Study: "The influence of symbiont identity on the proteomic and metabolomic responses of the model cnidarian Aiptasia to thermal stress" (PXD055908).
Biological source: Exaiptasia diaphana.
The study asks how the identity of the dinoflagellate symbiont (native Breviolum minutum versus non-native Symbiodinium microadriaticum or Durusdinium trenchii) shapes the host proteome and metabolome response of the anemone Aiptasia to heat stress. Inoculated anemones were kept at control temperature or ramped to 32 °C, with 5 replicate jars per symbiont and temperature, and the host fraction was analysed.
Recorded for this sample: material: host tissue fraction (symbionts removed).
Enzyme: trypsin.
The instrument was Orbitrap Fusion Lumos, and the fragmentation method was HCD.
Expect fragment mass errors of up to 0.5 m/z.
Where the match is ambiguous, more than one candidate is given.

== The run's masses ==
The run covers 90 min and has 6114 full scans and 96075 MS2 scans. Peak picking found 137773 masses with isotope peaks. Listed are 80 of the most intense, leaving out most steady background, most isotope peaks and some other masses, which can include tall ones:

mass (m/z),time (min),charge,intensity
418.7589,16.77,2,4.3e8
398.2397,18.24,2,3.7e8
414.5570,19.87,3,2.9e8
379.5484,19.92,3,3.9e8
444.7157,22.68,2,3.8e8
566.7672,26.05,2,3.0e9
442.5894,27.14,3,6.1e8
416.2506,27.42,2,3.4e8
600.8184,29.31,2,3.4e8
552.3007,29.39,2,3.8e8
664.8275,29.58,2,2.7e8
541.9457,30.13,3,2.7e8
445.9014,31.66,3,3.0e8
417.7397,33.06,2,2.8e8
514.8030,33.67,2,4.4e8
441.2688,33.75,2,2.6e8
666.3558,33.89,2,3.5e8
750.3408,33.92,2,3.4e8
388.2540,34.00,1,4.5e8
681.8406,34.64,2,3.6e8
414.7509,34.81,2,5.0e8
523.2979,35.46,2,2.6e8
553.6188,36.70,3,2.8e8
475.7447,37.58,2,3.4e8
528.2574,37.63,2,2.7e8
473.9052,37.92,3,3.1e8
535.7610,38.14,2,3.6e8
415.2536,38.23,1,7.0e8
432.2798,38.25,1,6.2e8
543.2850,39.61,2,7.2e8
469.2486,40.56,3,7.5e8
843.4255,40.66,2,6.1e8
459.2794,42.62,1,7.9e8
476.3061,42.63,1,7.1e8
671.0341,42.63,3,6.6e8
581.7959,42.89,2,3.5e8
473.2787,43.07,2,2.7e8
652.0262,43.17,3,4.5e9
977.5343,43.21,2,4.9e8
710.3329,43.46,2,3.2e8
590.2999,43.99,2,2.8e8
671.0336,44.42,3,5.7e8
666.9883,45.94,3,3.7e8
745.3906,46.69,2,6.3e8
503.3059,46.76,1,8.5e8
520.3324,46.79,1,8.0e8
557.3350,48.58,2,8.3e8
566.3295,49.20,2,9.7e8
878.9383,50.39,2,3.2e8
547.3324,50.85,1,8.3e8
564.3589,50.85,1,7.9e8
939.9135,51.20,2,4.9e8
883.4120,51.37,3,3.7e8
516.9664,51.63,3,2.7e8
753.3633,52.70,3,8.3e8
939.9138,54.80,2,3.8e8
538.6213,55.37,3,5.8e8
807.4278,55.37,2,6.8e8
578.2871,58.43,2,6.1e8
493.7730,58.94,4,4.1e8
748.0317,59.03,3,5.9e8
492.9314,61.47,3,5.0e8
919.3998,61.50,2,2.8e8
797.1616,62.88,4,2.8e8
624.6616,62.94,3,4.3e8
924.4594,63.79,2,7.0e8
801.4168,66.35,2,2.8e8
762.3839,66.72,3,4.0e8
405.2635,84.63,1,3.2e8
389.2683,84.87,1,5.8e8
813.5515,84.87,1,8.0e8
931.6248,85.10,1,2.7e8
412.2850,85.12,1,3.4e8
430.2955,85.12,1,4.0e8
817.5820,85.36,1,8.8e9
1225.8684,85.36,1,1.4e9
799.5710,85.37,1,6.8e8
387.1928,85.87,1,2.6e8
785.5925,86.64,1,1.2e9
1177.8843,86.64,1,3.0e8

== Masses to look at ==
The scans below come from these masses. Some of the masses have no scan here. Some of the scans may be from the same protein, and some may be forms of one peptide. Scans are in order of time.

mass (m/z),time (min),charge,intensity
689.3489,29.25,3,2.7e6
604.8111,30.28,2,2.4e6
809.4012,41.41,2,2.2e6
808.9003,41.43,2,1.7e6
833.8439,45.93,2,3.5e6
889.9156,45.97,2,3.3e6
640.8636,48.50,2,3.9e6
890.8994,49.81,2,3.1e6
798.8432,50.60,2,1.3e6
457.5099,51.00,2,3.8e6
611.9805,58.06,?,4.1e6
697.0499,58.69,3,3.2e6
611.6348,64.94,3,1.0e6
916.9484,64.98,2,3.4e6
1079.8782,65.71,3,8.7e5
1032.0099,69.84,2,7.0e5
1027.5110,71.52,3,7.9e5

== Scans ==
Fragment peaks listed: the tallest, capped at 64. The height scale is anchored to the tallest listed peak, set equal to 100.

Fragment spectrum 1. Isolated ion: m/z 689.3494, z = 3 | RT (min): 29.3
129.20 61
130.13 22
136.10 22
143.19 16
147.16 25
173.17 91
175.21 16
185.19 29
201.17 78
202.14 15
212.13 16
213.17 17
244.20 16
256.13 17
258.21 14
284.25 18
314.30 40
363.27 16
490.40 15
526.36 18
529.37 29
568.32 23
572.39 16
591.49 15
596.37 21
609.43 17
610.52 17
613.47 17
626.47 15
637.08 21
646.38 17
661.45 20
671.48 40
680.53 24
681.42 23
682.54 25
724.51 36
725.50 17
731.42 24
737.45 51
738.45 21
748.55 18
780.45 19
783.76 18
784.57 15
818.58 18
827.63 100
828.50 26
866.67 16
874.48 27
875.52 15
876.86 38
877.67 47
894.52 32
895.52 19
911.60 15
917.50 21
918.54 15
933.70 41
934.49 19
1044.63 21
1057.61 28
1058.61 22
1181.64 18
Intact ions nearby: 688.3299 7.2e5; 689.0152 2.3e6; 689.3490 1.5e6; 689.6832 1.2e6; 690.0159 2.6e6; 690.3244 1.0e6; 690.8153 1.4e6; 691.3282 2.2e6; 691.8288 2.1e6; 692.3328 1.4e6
Assignments:
mz,ion
147.16,y1 +K
363.27,y3 +SE
526.36,y4 +Y
737.45,y6 +PN
874.48,y7 +H
1044.63,y9 +AV
1181.64,y10 +H
591.49,y10²⁺
748.55,y13²⁺ +DQA
827.63,y15²⁺ +SA
876.86,y16²⁺ +V
933.70,y17²⁺ +L
201.17,b2 +SL
314.30,b3 +L
129.20,y1-H2O
258.21,y2-H2O
818.58,y15-H2O²⁺
173.17,a2
136.10,imm. Y
738.45,y6 13C
875.52,y7 13C
Top hit: SLLVSADQAHAVHPNYSEK
Certainty: 0.99

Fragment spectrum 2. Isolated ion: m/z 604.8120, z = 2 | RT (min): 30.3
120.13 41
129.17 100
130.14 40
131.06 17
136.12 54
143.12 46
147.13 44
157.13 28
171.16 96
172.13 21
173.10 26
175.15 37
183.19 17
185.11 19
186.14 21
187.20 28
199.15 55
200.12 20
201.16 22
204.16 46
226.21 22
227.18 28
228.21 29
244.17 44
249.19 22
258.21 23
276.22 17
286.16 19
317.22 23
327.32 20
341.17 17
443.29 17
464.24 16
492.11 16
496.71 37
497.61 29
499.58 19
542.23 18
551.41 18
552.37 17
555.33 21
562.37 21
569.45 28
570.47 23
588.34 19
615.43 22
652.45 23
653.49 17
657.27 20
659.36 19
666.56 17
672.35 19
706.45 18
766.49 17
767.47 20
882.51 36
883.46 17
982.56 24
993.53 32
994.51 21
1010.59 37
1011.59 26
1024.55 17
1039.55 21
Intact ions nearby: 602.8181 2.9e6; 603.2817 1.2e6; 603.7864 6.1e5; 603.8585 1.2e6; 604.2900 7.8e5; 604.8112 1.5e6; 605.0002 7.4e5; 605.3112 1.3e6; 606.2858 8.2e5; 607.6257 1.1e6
Assignments:
mz,ion
147.13,y1 +K
204.16,y2 +G
317.22,y3 +I
464.24,y4 +F
551.41,y5 +S
276.22,y5²⁺
652.45,y6 +T
767.47,y7 +D
882.51,y8 +D
1010.59,y9 +Q
555.33,y10²⁺ +V
199.15,b2 +VV
327.32,b3 +Q
129.17,y1-H2O
186.14,y2-H2O
171.16,a2
120.13,imm. F
883.46,y8 13C
1011.59,y9 13C
Top hit: VVQDDTSFIGK
Certainty: 0.99

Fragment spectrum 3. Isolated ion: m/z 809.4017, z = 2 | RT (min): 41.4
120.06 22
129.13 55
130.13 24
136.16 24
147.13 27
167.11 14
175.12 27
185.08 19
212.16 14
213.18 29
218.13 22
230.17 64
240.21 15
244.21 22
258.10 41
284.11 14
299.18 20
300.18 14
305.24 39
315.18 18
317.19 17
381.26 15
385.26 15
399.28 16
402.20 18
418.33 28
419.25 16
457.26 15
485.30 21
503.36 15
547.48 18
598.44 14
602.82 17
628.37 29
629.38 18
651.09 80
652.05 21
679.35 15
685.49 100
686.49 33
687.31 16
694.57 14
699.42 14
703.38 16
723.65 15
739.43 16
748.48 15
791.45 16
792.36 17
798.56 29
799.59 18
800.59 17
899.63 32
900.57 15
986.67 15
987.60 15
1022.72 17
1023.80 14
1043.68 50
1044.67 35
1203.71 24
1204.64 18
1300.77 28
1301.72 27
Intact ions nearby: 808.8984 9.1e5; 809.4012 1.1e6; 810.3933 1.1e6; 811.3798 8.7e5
Assignments:
mz,ion
147.13,y1 +K
218.13,y2 +A
305.24,y3 +S
418.33,y4 +L
628.37,y6 +PI
685.49,y7 +G
798.56,y8 +I
899.63,y9 +T
986.67,y10 +S
1043.68,y11 +G
1203.71,y12 +C(cam)
1300.77,y13 +P
651.09,y13²⁺
694.57,y14²⁺ +S
230.17,b2 +ND
317.19,b3 +S
129.13,y1-H2O
212.16,b2-H2O
213.18,b2-NH3
299.18,b3-H2O
686.49,y7 13C
799.59,y8 13C
900.57,y9 13C
1044.67,y11 13C
1204.64,y12 13C
1301.72,y13 13C
Top hit: NDSPC(cam)GSTIGPILSAK picked at isotope +1
Certainty: 0.99

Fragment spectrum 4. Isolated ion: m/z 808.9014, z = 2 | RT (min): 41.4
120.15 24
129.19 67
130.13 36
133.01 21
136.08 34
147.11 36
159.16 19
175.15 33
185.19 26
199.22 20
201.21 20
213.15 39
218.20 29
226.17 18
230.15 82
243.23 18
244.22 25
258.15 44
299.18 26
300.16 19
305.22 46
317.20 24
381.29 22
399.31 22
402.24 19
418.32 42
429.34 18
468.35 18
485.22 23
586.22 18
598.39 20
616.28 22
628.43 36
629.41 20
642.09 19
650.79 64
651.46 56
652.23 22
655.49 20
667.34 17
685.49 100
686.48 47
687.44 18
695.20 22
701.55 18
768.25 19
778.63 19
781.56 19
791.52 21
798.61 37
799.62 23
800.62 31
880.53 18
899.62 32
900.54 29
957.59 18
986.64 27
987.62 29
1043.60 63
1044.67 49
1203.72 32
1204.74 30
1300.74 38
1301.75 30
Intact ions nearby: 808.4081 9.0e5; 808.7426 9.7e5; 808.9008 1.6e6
Assignments:
mz,ion
147.11,y1 +K
218.20,y2 +A
305.22,y3 +S
418.32,y4 +L
628.43,y6 +PI
685.49,y7 +G
798.61,y8 +I
899.62,y9 +T
986.64,y10 +S
1043.60,y11 +G
1203.72,y12 +C(cam)
1300.74,y13 +P
650.79,y13²⁺
230.15,b2 +ND
317.20,b3 +S
129.19,y1-H2O
201.21,y2-NH3
781.56,y8-NH3
642.09,y13-H2O²⁺
213.15,b2-NH3
299.18,b3-H2O
686.48,y7 13C
799.62,y8 13C
1044.67,y11 13C
1204.74,y12 13C
1301.75,y13 13C
Top hit: NDSPC(cam)GSTIGPILSAK
Certainty: 0.99

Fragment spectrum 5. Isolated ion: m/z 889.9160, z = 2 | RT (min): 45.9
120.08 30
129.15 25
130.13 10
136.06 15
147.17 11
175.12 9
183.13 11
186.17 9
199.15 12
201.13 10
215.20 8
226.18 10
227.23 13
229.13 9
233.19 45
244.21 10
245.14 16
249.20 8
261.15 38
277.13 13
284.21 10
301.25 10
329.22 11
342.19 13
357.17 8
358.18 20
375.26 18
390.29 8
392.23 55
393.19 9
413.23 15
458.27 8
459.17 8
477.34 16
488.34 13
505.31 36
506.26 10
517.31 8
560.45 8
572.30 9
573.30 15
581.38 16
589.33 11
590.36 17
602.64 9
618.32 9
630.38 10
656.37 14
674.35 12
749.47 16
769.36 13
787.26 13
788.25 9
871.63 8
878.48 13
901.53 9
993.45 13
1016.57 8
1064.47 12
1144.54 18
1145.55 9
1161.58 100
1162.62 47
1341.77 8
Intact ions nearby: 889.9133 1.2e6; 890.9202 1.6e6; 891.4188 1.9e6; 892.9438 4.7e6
Assignments:
mz,ion
147.17,y1 +K
375.26,y3 +NN
488.34,y4 +I
589.33,y5 +T
749.47,y6 +C(cam)
878.48,y7 +E
993.45,y8 +D
1064.47,y9 +A
1161.58,y10 +P
581.38,y10²⁺
390.29,b3 +IFE
505.31,b4 +D
618.32,b5 +L
901.53,b8 +PAD
129.15,y1-H2O
357.17,y3-H2O
358.18,y3-NH3
1144.54,y10-NH3
233.19,a2
477.34,a4
590.36,a5
244.21,y2-NH3 or b2-NH3
261.15,y2 or b2
572.30,y5-NH3 or y10-H2O²⁺
120.08,imm. F
506.26,b4 13C
1145.55,y10-NH3 13C
1162.62,y10 13C
Top hit: IFEDLPADEC(cam)TINNK
Certainty: 0.99

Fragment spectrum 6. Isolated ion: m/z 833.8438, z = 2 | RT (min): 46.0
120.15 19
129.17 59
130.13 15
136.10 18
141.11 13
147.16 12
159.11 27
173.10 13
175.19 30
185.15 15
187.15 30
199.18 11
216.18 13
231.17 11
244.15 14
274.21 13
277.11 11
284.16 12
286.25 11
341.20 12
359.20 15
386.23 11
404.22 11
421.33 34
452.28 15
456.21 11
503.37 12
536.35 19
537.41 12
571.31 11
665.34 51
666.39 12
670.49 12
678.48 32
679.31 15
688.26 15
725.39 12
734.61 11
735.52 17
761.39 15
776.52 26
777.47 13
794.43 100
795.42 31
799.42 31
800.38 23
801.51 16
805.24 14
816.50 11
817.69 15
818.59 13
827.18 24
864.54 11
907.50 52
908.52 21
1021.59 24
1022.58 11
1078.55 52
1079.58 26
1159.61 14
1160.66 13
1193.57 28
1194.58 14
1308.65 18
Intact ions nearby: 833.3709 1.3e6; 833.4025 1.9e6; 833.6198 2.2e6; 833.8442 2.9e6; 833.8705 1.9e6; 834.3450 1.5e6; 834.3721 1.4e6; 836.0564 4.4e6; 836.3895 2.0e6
Assignments:
mz,ion
175.19,y1 +R
274.21,y2 +V
421.33,y3 +F
536.35,y4 +D
665.34,y5 +E
794.43,y6 +E
907.50,y7 +I
1021.59,y8 +N
1078.55,y9 +G
1193.57,y10 +D
1308.65,y11 +D
187.15,b2 +GE
244.15,b3 +G
359.20,b4 +D
341.20,b4-H2O
456.21,b5-H2O
571.31,b6-H2O
159.11,a2
216.18,a3
120.15,imm. F
666.39,y5 13C
795.42,y6 13C
908.52,y7 13C
1022.58,y8 13C
1079.58,y9 13C
1194.58,y10 13C
Top hit: GEGDDDGNIEEDFVR
Certainty: 0.99

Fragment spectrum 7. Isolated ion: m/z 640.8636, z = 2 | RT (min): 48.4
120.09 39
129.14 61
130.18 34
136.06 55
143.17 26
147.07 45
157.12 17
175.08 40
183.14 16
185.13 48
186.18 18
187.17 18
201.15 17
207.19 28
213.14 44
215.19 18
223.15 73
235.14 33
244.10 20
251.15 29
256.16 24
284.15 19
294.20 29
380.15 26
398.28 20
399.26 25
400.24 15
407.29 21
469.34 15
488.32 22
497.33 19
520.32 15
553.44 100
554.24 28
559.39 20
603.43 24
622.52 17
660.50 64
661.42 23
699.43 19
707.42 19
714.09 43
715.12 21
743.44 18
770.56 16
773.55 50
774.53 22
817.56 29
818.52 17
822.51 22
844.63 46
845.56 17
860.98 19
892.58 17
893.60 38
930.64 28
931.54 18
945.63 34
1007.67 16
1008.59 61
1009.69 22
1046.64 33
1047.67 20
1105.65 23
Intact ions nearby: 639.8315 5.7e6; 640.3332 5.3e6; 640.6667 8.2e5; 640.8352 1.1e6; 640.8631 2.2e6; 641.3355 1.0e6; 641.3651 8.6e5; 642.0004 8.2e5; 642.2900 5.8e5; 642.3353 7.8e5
Assignments:
mz,ion
175.08,y1 +R
488.32,y4 +SIL
559.39,y5 +A
660.50,y6 +T
773.55,y7 +I
844.63,y8 +A
945.63,y9 +T
1046.64,y10 +T
235.14,b2 +YA
157.12,y1-H2O
603.43,b6-H2O
207.19,a2
661.42,y6 13C
774.53,y7 13C
845.56,y8 13C
1047.67,y10 13C
Top hit: YATTAITASILR
Certainty: 0.99

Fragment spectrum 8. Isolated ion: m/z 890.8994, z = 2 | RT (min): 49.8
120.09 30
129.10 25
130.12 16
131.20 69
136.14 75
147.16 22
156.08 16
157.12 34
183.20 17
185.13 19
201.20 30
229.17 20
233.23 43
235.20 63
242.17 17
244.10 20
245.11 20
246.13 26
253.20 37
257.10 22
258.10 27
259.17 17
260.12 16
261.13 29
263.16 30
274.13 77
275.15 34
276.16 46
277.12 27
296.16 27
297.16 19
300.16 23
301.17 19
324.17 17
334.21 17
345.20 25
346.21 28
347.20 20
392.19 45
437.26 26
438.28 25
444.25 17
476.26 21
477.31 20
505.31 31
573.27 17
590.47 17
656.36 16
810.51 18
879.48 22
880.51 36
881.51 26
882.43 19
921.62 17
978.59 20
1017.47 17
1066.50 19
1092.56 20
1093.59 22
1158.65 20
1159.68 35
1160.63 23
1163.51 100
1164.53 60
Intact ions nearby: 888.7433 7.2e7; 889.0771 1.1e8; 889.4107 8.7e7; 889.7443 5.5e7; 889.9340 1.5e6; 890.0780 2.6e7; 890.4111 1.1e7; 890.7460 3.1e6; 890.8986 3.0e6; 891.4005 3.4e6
Assignments:
mz,ion
147.16,y1 +K
880.51,y7
1066.50,y9 +AD
1163.51,y10 +P
261.13,b2 +IF
505.31,b4 +ED
129.10,y1-H2O
245.11,y2-NH3
233.23,a2
590.47,a5
244.10,y2-H2O or b2-NH3
573.27,y5-H2O or y10-H2O²⁺
120.09,imm. F
881.51,y7 13C
1164.53,y10 13C
Top hit: IFEDLPADEC(cam)TIDDK
Certainty: 0.90

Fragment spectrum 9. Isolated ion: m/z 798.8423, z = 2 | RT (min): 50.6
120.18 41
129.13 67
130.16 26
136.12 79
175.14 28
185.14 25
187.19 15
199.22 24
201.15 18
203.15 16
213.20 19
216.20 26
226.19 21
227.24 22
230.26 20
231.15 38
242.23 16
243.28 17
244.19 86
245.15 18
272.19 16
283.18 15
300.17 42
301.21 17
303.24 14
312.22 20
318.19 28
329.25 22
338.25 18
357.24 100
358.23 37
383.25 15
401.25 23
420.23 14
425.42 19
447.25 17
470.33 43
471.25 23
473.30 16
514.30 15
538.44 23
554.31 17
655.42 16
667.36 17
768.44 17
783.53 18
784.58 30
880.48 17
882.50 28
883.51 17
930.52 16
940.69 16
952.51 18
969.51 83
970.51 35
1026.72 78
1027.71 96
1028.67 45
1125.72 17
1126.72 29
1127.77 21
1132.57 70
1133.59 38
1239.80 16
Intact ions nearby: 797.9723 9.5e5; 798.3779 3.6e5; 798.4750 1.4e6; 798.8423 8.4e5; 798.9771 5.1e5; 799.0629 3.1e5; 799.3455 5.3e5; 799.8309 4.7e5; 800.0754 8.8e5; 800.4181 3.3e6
Assignments:
mz,ion
175.14,y1 +R
338.25,y2 +Y
538.44,y4 +SL
667.36,y5 +E
768.44,y6 +T
882.50,y7 +N
969.51,y8 +S
1132.57,y9 +Y
231.15,b2 +DD
318.19,b3 +S
930.52,b8
952.51,y8-NH3
300.17,b3-H2O
447.25,b4-H2O
203.15,a2
120.18,imm. F
136.12,imm. Y
883.51,y7 13C
970.51,y8 13C
1133.59,y9 13C
Top hit: DDSFYSNTESLYR
Certainty: 0.99

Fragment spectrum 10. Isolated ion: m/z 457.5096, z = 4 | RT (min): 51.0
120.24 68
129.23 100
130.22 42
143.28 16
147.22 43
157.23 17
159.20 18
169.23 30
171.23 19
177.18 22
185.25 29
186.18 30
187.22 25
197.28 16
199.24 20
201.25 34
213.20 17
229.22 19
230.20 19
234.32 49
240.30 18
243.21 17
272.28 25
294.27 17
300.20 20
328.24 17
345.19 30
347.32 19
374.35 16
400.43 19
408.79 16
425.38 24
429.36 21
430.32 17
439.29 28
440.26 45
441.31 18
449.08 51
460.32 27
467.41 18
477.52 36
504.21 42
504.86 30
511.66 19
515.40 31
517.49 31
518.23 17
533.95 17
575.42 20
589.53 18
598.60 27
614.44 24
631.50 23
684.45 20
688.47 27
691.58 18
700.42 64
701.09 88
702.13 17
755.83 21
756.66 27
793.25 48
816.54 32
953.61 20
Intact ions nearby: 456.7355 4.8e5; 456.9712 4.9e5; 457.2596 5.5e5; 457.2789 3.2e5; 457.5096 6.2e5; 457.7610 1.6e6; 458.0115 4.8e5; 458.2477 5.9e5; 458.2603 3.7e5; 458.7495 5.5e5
Assignments:
mz,ion
147.22,y1 +K
234.32,y2 +S
347.32,y3 +L
460.32,y4 +L
575.42,y5 +D
688.47,y6 +I
816.54,y7 +K
953.61,y8 +H
477.52,y8²⁺
533.95,y9²⁺ +L
598.60,y10²⁺ +E
700.42,y12²⁺ +GF
793.25,y14²⁺ +GQ
631.50,b7
614.44,b7-NH3
129.23,b2 or y1-H2O
120.24,imm. F
Top hit: GALGQGFELHKIDLLSK picked at isotope +1
Certainty: 0.99

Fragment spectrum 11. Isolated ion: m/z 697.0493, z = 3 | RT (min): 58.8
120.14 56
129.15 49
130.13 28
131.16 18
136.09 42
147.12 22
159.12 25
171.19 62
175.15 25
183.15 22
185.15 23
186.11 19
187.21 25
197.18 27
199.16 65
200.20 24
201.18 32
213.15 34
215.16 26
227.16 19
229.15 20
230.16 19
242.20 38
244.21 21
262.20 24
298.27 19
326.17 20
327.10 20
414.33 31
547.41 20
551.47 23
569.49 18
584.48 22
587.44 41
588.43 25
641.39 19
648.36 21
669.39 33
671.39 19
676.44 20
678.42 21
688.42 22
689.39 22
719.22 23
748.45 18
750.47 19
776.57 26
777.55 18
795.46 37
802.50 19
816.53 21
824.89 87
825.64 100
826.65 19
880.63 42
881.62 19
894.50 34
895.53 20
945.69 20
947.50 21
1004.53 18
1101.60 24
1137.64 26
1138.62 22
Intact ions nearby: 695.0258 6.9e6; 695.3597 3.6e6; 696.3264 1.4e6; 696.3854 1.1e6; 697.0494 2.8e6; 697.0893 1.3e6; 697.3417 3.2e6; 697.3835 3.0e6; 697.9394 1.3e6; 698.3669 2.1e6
Assignments:
mz,ion
175.15,y1 +R
262.20,y2 +S
547.41,y5 +GEV
648.36,y6 +T
795.46,y7 +F
894.50,y8 +V
1137.64,y10 +DK
569.49,y10²⁺
719.22,y13²⁺ +ISV
776.57,y14²⁺ +D
824.89,y15²⁺ +P
945.69,y17²⁺ +LQ
199.16,b2 +VV
244.21,y2-H2O
748.45,b7-NH3
171.19,a2
120.14,imm. F
895.53,y8 13C
1138.62,y10 13C
Top hit: VVLQPDISVDKVFTGEVSR picked at isotope +1
Certainty: 0.99

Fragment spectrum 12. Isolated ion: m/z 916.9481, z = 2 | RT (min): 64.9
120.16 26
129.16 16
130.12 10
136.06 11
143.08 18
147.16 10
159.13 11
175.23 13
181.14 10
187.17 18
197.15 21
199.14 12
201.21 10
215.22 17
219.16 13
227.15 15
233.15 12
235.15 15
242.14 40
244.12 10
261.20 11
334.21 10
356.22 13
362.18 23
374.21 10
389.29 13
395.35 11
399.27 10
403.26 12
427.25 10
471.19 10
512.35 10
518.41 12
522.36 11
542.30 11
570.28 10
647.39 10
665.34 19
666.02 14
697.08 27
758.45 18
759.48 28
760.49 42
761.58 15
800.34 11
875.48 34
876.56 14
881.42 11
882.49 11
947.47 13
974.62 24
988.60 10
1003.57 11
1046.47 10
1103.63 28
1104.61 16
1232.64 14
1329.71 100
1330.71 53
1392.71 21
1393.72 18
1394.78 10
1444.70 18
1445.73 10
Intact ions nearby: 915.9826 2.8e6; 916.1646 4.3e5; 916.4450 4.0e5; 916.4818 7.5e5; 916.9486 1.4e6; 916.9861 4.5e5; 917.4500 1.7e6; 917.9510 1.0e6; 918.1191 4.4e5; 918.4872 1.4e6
Assignments:
mz,ion
175.23,y1 +R
518.41,y4 +ELT
647.39,y5 +E
760.49,y6 +I
875.48,y7 +D
974.62,y8 +V
1103.63,y9 +E
1232.64,y10 +E
1329.71,y11 +P
665.34,y11²⁺
881.42,y15²⁺
143.08,b2 +AA
242.14,b3 +V
389.29,b4 or y3
1444.70,y12 or b13
120.16,imm. F
761.58,y6 13C
876.56,y7 13C
1104.61,y9 13C
1330.71,y11 13C
Top hit: AAVFDPEEVDIEELTR
Certainty: 0.99

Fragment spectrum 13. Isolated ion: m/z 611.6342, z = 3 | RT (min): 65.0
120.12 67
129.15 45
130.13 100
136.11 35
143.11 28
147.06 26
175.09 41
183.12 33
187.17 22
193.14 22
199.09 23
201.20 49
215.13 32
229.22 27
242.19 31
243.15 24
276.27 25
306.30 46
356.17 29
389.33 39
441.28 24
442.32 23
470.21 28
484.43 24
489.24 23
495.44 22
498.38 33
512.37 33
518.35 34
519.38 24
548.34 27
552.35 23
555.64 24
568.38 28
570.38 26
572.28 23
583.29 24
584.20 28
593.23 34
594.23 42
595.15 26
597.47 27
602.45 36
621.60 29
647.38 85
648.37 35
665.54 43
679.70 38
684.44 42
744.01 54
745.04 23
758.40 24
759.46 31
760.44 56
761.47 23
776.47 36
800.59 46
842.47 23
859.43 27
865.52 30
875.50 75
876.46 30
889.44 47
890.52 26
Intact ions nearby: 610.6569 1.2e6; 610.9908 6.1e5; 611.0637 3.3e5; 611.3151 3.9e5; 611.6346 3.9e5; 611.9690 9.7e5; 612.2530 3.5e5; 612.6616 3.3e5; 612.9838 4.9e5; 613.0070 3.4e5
The same neutral mass as scan 12, at another charge and at about the same time. The peaks in common include that scan's b2, b3, y1, y4, y5, y6, y7 and y11²⁺.
Assignments:
mz,ion
175.09,y1 +R
276.27,y2 +T
389.33,y3 +L
518.35,y4 +E
647.38,y5 +E
760.44,y6 +I
875.50,y7 +D
552.35,y9²⁺ +EV
665.54,y11²⁺ +PE
143.11,b2 +AA
242.19,b3 +V
859.43,b8
594.23,b11²⁺ +VDI
583.29,b6-H2O
120.12,imm. F
648.37,y5 13C
761.47,y6 13C
876.46,y7 13C
Top hit: AAVFDPEEVDIEELTR
Certainty: 0.99

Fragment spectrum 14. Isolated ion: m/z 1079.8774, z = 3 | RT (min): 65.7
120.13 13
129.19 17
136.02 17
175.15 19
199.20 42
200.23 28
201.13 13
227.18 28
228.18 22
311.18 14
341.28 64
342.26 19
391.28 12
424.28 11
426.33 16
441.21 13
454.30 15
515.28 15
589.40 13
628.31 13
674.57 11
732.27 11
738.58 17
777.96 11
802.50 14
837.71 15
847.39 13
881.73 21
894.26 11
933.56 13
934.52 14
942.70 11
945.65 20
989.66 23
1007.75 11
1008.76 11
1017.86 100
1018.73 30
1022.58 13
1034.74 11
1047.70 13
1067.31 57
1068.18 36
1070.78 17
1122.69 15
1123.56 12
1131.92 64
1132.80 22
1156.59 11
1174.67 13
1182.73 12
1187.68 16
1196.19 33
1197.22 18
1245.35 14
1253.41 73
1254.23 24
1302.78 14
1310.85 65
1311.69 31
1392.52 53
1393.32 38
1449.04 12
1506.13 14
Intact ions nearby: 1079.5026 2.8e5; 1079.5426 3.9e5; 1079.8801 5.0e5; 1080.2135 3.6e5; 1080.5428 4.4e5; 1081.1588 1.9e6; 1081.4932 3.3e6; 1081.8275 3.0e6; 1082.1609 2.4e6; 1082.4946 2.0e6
Assignments:
mz,ion
175.15,y1 +R
1187.68,y10
802.50,y14²⁺
1017.86,y19²⁺
1067.31,y20²⁺ +V
1131.92,y21²⁺ +E
1196.19,y22²⁺ +E
1253.41,y23²⁺ +N
1310.85,y24²⁺ +D
1392.52,y25²⁺ +Y
1449.04,y26²⁺ +L
1506.13,y27²⁺ +N
227.18,b2 +LI
341.28,b3 +N
454.30,b4 +L
732.27,b6 +YD
1008.76,y19-H2O²⁺
1122.69,y21-H2O²⁺
199.20,a2
589.40,a5
426.33,y3-H2O or a4
674.57,y11²⁺ or b12²⁺
738.58,y13²⁺ or b13²⁺
881.73,y16²⁺ or b16²⁺
945.65,y17²⁺ or b18²⁺
136.02,imm. Y
Top hit: LINLYDNEEVGSQSAQGAC(cam)SSLTEIILRR picked at isotope +1
Certainty: 0.50
Other candidates: LINLYDN(deam)EEVGSQSAQGAC(cam)SSLTEIILRR, probability 0.40

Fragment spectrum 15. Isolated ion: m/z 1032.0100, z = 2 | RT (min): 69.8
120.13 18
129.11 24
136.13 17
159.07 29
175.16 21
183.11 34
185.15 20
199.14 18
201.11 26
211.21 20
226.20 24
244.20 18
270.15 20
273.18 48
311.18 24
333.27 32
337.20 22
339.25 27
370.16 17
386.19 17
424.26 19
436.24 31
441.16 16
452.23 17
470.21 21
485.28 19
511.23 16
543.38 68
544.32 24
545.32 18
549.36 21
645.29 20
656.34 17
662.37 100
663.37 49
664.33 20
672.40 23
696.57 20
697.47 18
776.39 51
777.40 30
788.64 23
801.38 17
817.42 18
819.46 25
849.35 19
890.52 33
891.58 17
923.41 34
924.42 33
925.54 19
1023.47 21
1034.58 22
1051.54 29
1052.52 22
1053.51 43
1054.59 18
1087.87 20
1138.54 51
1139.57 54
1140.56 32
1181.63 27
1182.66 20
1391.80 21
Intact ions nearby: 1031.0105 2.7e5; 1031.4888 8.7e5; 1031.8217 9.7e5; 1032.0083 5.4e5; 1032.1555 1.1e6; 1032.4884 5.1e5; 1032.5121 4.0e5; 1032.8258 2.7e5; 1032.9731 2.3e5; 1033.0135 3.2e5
Assignments:
mz,ion
333.27,y2 +WK
543.38,y4 +PI
819.46,y6 +FE
890.52,y7 +A
1053.51,y8 +Y
1181.63,y9 +Q
1391.80,y11 +PI
696.57,y11²⁺
788.64,y13²⁺ +PS
201.11,b2 +EA
129.11,y1-H2O
801.38,y6-H2O
183.11,b2-H2O
470.21,b5-H2O
244.20,a3
672.40,y5 or b7
120.13,imm. F
136.13,imm. Y
159.07,imm. W
544.32,y4 13C
891.58,y7 13C
1054.59,y8 13C
1182.66,y9 13C
Top hit: EAATDPSPIQYAFEPIWK
Certainty: 0.99

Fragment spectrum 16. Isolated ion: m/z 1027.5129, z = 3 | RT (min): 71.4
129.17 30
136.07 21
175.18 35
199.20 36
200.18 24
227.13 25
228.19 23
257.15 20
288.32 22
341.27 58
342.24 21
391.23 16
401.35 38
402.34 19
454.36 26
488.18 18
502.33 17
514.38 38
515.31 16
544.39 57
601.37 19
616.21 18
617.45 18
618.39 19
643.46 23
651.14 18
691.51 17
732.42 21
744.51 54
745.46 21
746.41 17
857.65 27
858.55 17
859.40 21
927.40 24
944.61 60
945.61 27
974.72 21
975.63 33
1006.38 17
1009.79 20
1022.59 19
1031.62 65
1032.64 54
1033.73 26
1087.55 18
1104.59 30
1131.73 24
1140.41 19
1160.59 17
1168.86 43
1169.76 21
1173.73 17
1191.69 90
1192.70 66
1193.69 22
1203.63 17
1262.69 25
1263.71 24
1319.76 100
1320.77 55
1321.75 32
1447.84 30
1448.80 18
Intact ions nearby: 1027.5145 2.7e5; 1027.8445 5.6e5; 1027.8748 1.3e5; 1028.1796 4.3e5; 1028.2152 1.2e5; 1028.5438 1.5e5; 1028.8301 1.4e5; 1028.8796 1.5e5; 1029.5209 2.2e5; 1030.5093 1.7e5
Assignments:
mz,ion
175.18,y1 +R
288.32,y2 +L
401.35,y3 +I
514.38,y4 +I
643.46,y5 +E
744.51,y6 +T
857.65,y7 +L
944.61,y8 +S
1031.62,y9 +S
1191.69,y10 +C(cam)
1262.69,y11 +A
1319.76,y12 +G
1447.84,y13 +Q
227.13,b2 +LI
341.27,b3 +N
454.36,b4 +L
732.42,b6 +YD
975.63,b8 +NE
1104.59,b9 +E
1203.63,b10 +V
1168.86,b22²⁺
1173.73,y10-H2O
1087.55,b9-NH3
199.20,a2
136.07,imm. Y
515.31,y4 13C
745.46,y6 13C
858.55,y7 13C
1032.64,y9 13C
1192.70,y10 13C
1263.71,y11 13C
1320.77,y12 13C
1448.80,y13 13C
Top hit: LINLYDNEEVGSQSAQGAC(cam)SSLTEIILR
Certainty: 0.99

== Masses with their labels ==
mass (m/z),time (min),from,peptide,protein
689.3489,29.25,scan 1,SLLVSADQAHAVHPNYSEK,Aspartyl aminopeptidase (A0A913WXT3)
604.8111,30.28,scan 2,VVQDDTSFIGK,NADPH--cytochrome P450 reductase (A0A913Y6B4)
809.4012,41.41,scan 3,NDSPC(cam)GSTIGPILSAK picked at isotope +1,Aspartyl aminopeptidase (A0A913WXT3)
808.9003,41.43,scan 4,NDSPC(cam)GSTIGPILSAK,Aspartyl aminopeptidase (A0A913WXT3)
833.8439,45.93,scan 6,GEGDDDGNIEEDFVR,NADPH--cytochrome P450 reductase (A0A913Y6B4)
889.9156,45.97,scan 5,IFEDLPADEC(cam)TINNK,MACPF domain-containing protein (A0A913X0H0)
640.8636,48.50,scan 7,YATTAITASILR,Aspartyl aminopeptidase (A0A913WXT3)
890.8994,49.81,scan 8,IFEDLPADEC(cam)TIDDK,MACPF domain-containing protein (A0A913X0H0) (or a close relative)
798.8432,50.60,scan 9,DDSFYSNTESLYR,MACPF domain-containing protein (A0A913X0H0)
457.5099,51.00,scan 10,GALGQGFELHKIDLLSK picked at isotope +1,MACPF domain-containing protein (A0A913X0H0)
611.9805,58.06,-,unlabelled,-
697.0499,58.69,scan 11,VVLQPDISVDKVFTGEVSR picked at isotope +1,NADPH--cytochrome P450 reductase (A0A913Y6B4)
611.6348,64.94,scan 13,AAVFDPEEVDIEELTR,NADPH--cytochrome P450 reductase (A0A913Y6B4)
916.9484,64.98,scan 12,AAVFDPEEVDIEELTR,NADPH--cytochrome P450 reductase (A0A913Y6B4)
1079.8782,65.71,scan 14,LINLYDNEEVGSQSAQGAC(cam)SSLTEIILRR picked at isotope +1 (uncertain),Aspartyl aminopeptidase (A0A913WXT3)
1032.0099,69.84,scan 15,EAATDPSPIQYAFEPIWK,MACPF domain-containing protein (A0A913X0H0)
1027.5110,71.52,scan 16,LINLYDNEEVGSQSAQGAC(cam)SSLTEIILR,Aspartyl aminopeptidase (A0A913WXT3)

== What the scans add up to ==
- Scans 1, 3, 4, 7, 14 and 16: 5 peptides of Aspartyl aminopeptidase (A0A913WXT3). These scans cover residues 291-319, 335-353, 376-387 and 404-419 of its 470 residues.
- Scans 2, 6, 11, 12 and 13: 4 peptides of NADPH--cytochrome P450 reductase (A0A913Y6B4). These scans cover residues 56-66, 103-118, 198-212 and 246-264 of its 674 residues.
- Scans 5, 8, 9, 10 and 15: 5 peptides of MACPF domain-containing protein (A0A913X0H0). These scans cover residues 52-68, 77-91, 98-110 and 307-324 of its 493 residues. 1 of the peptides could also come from a close relative.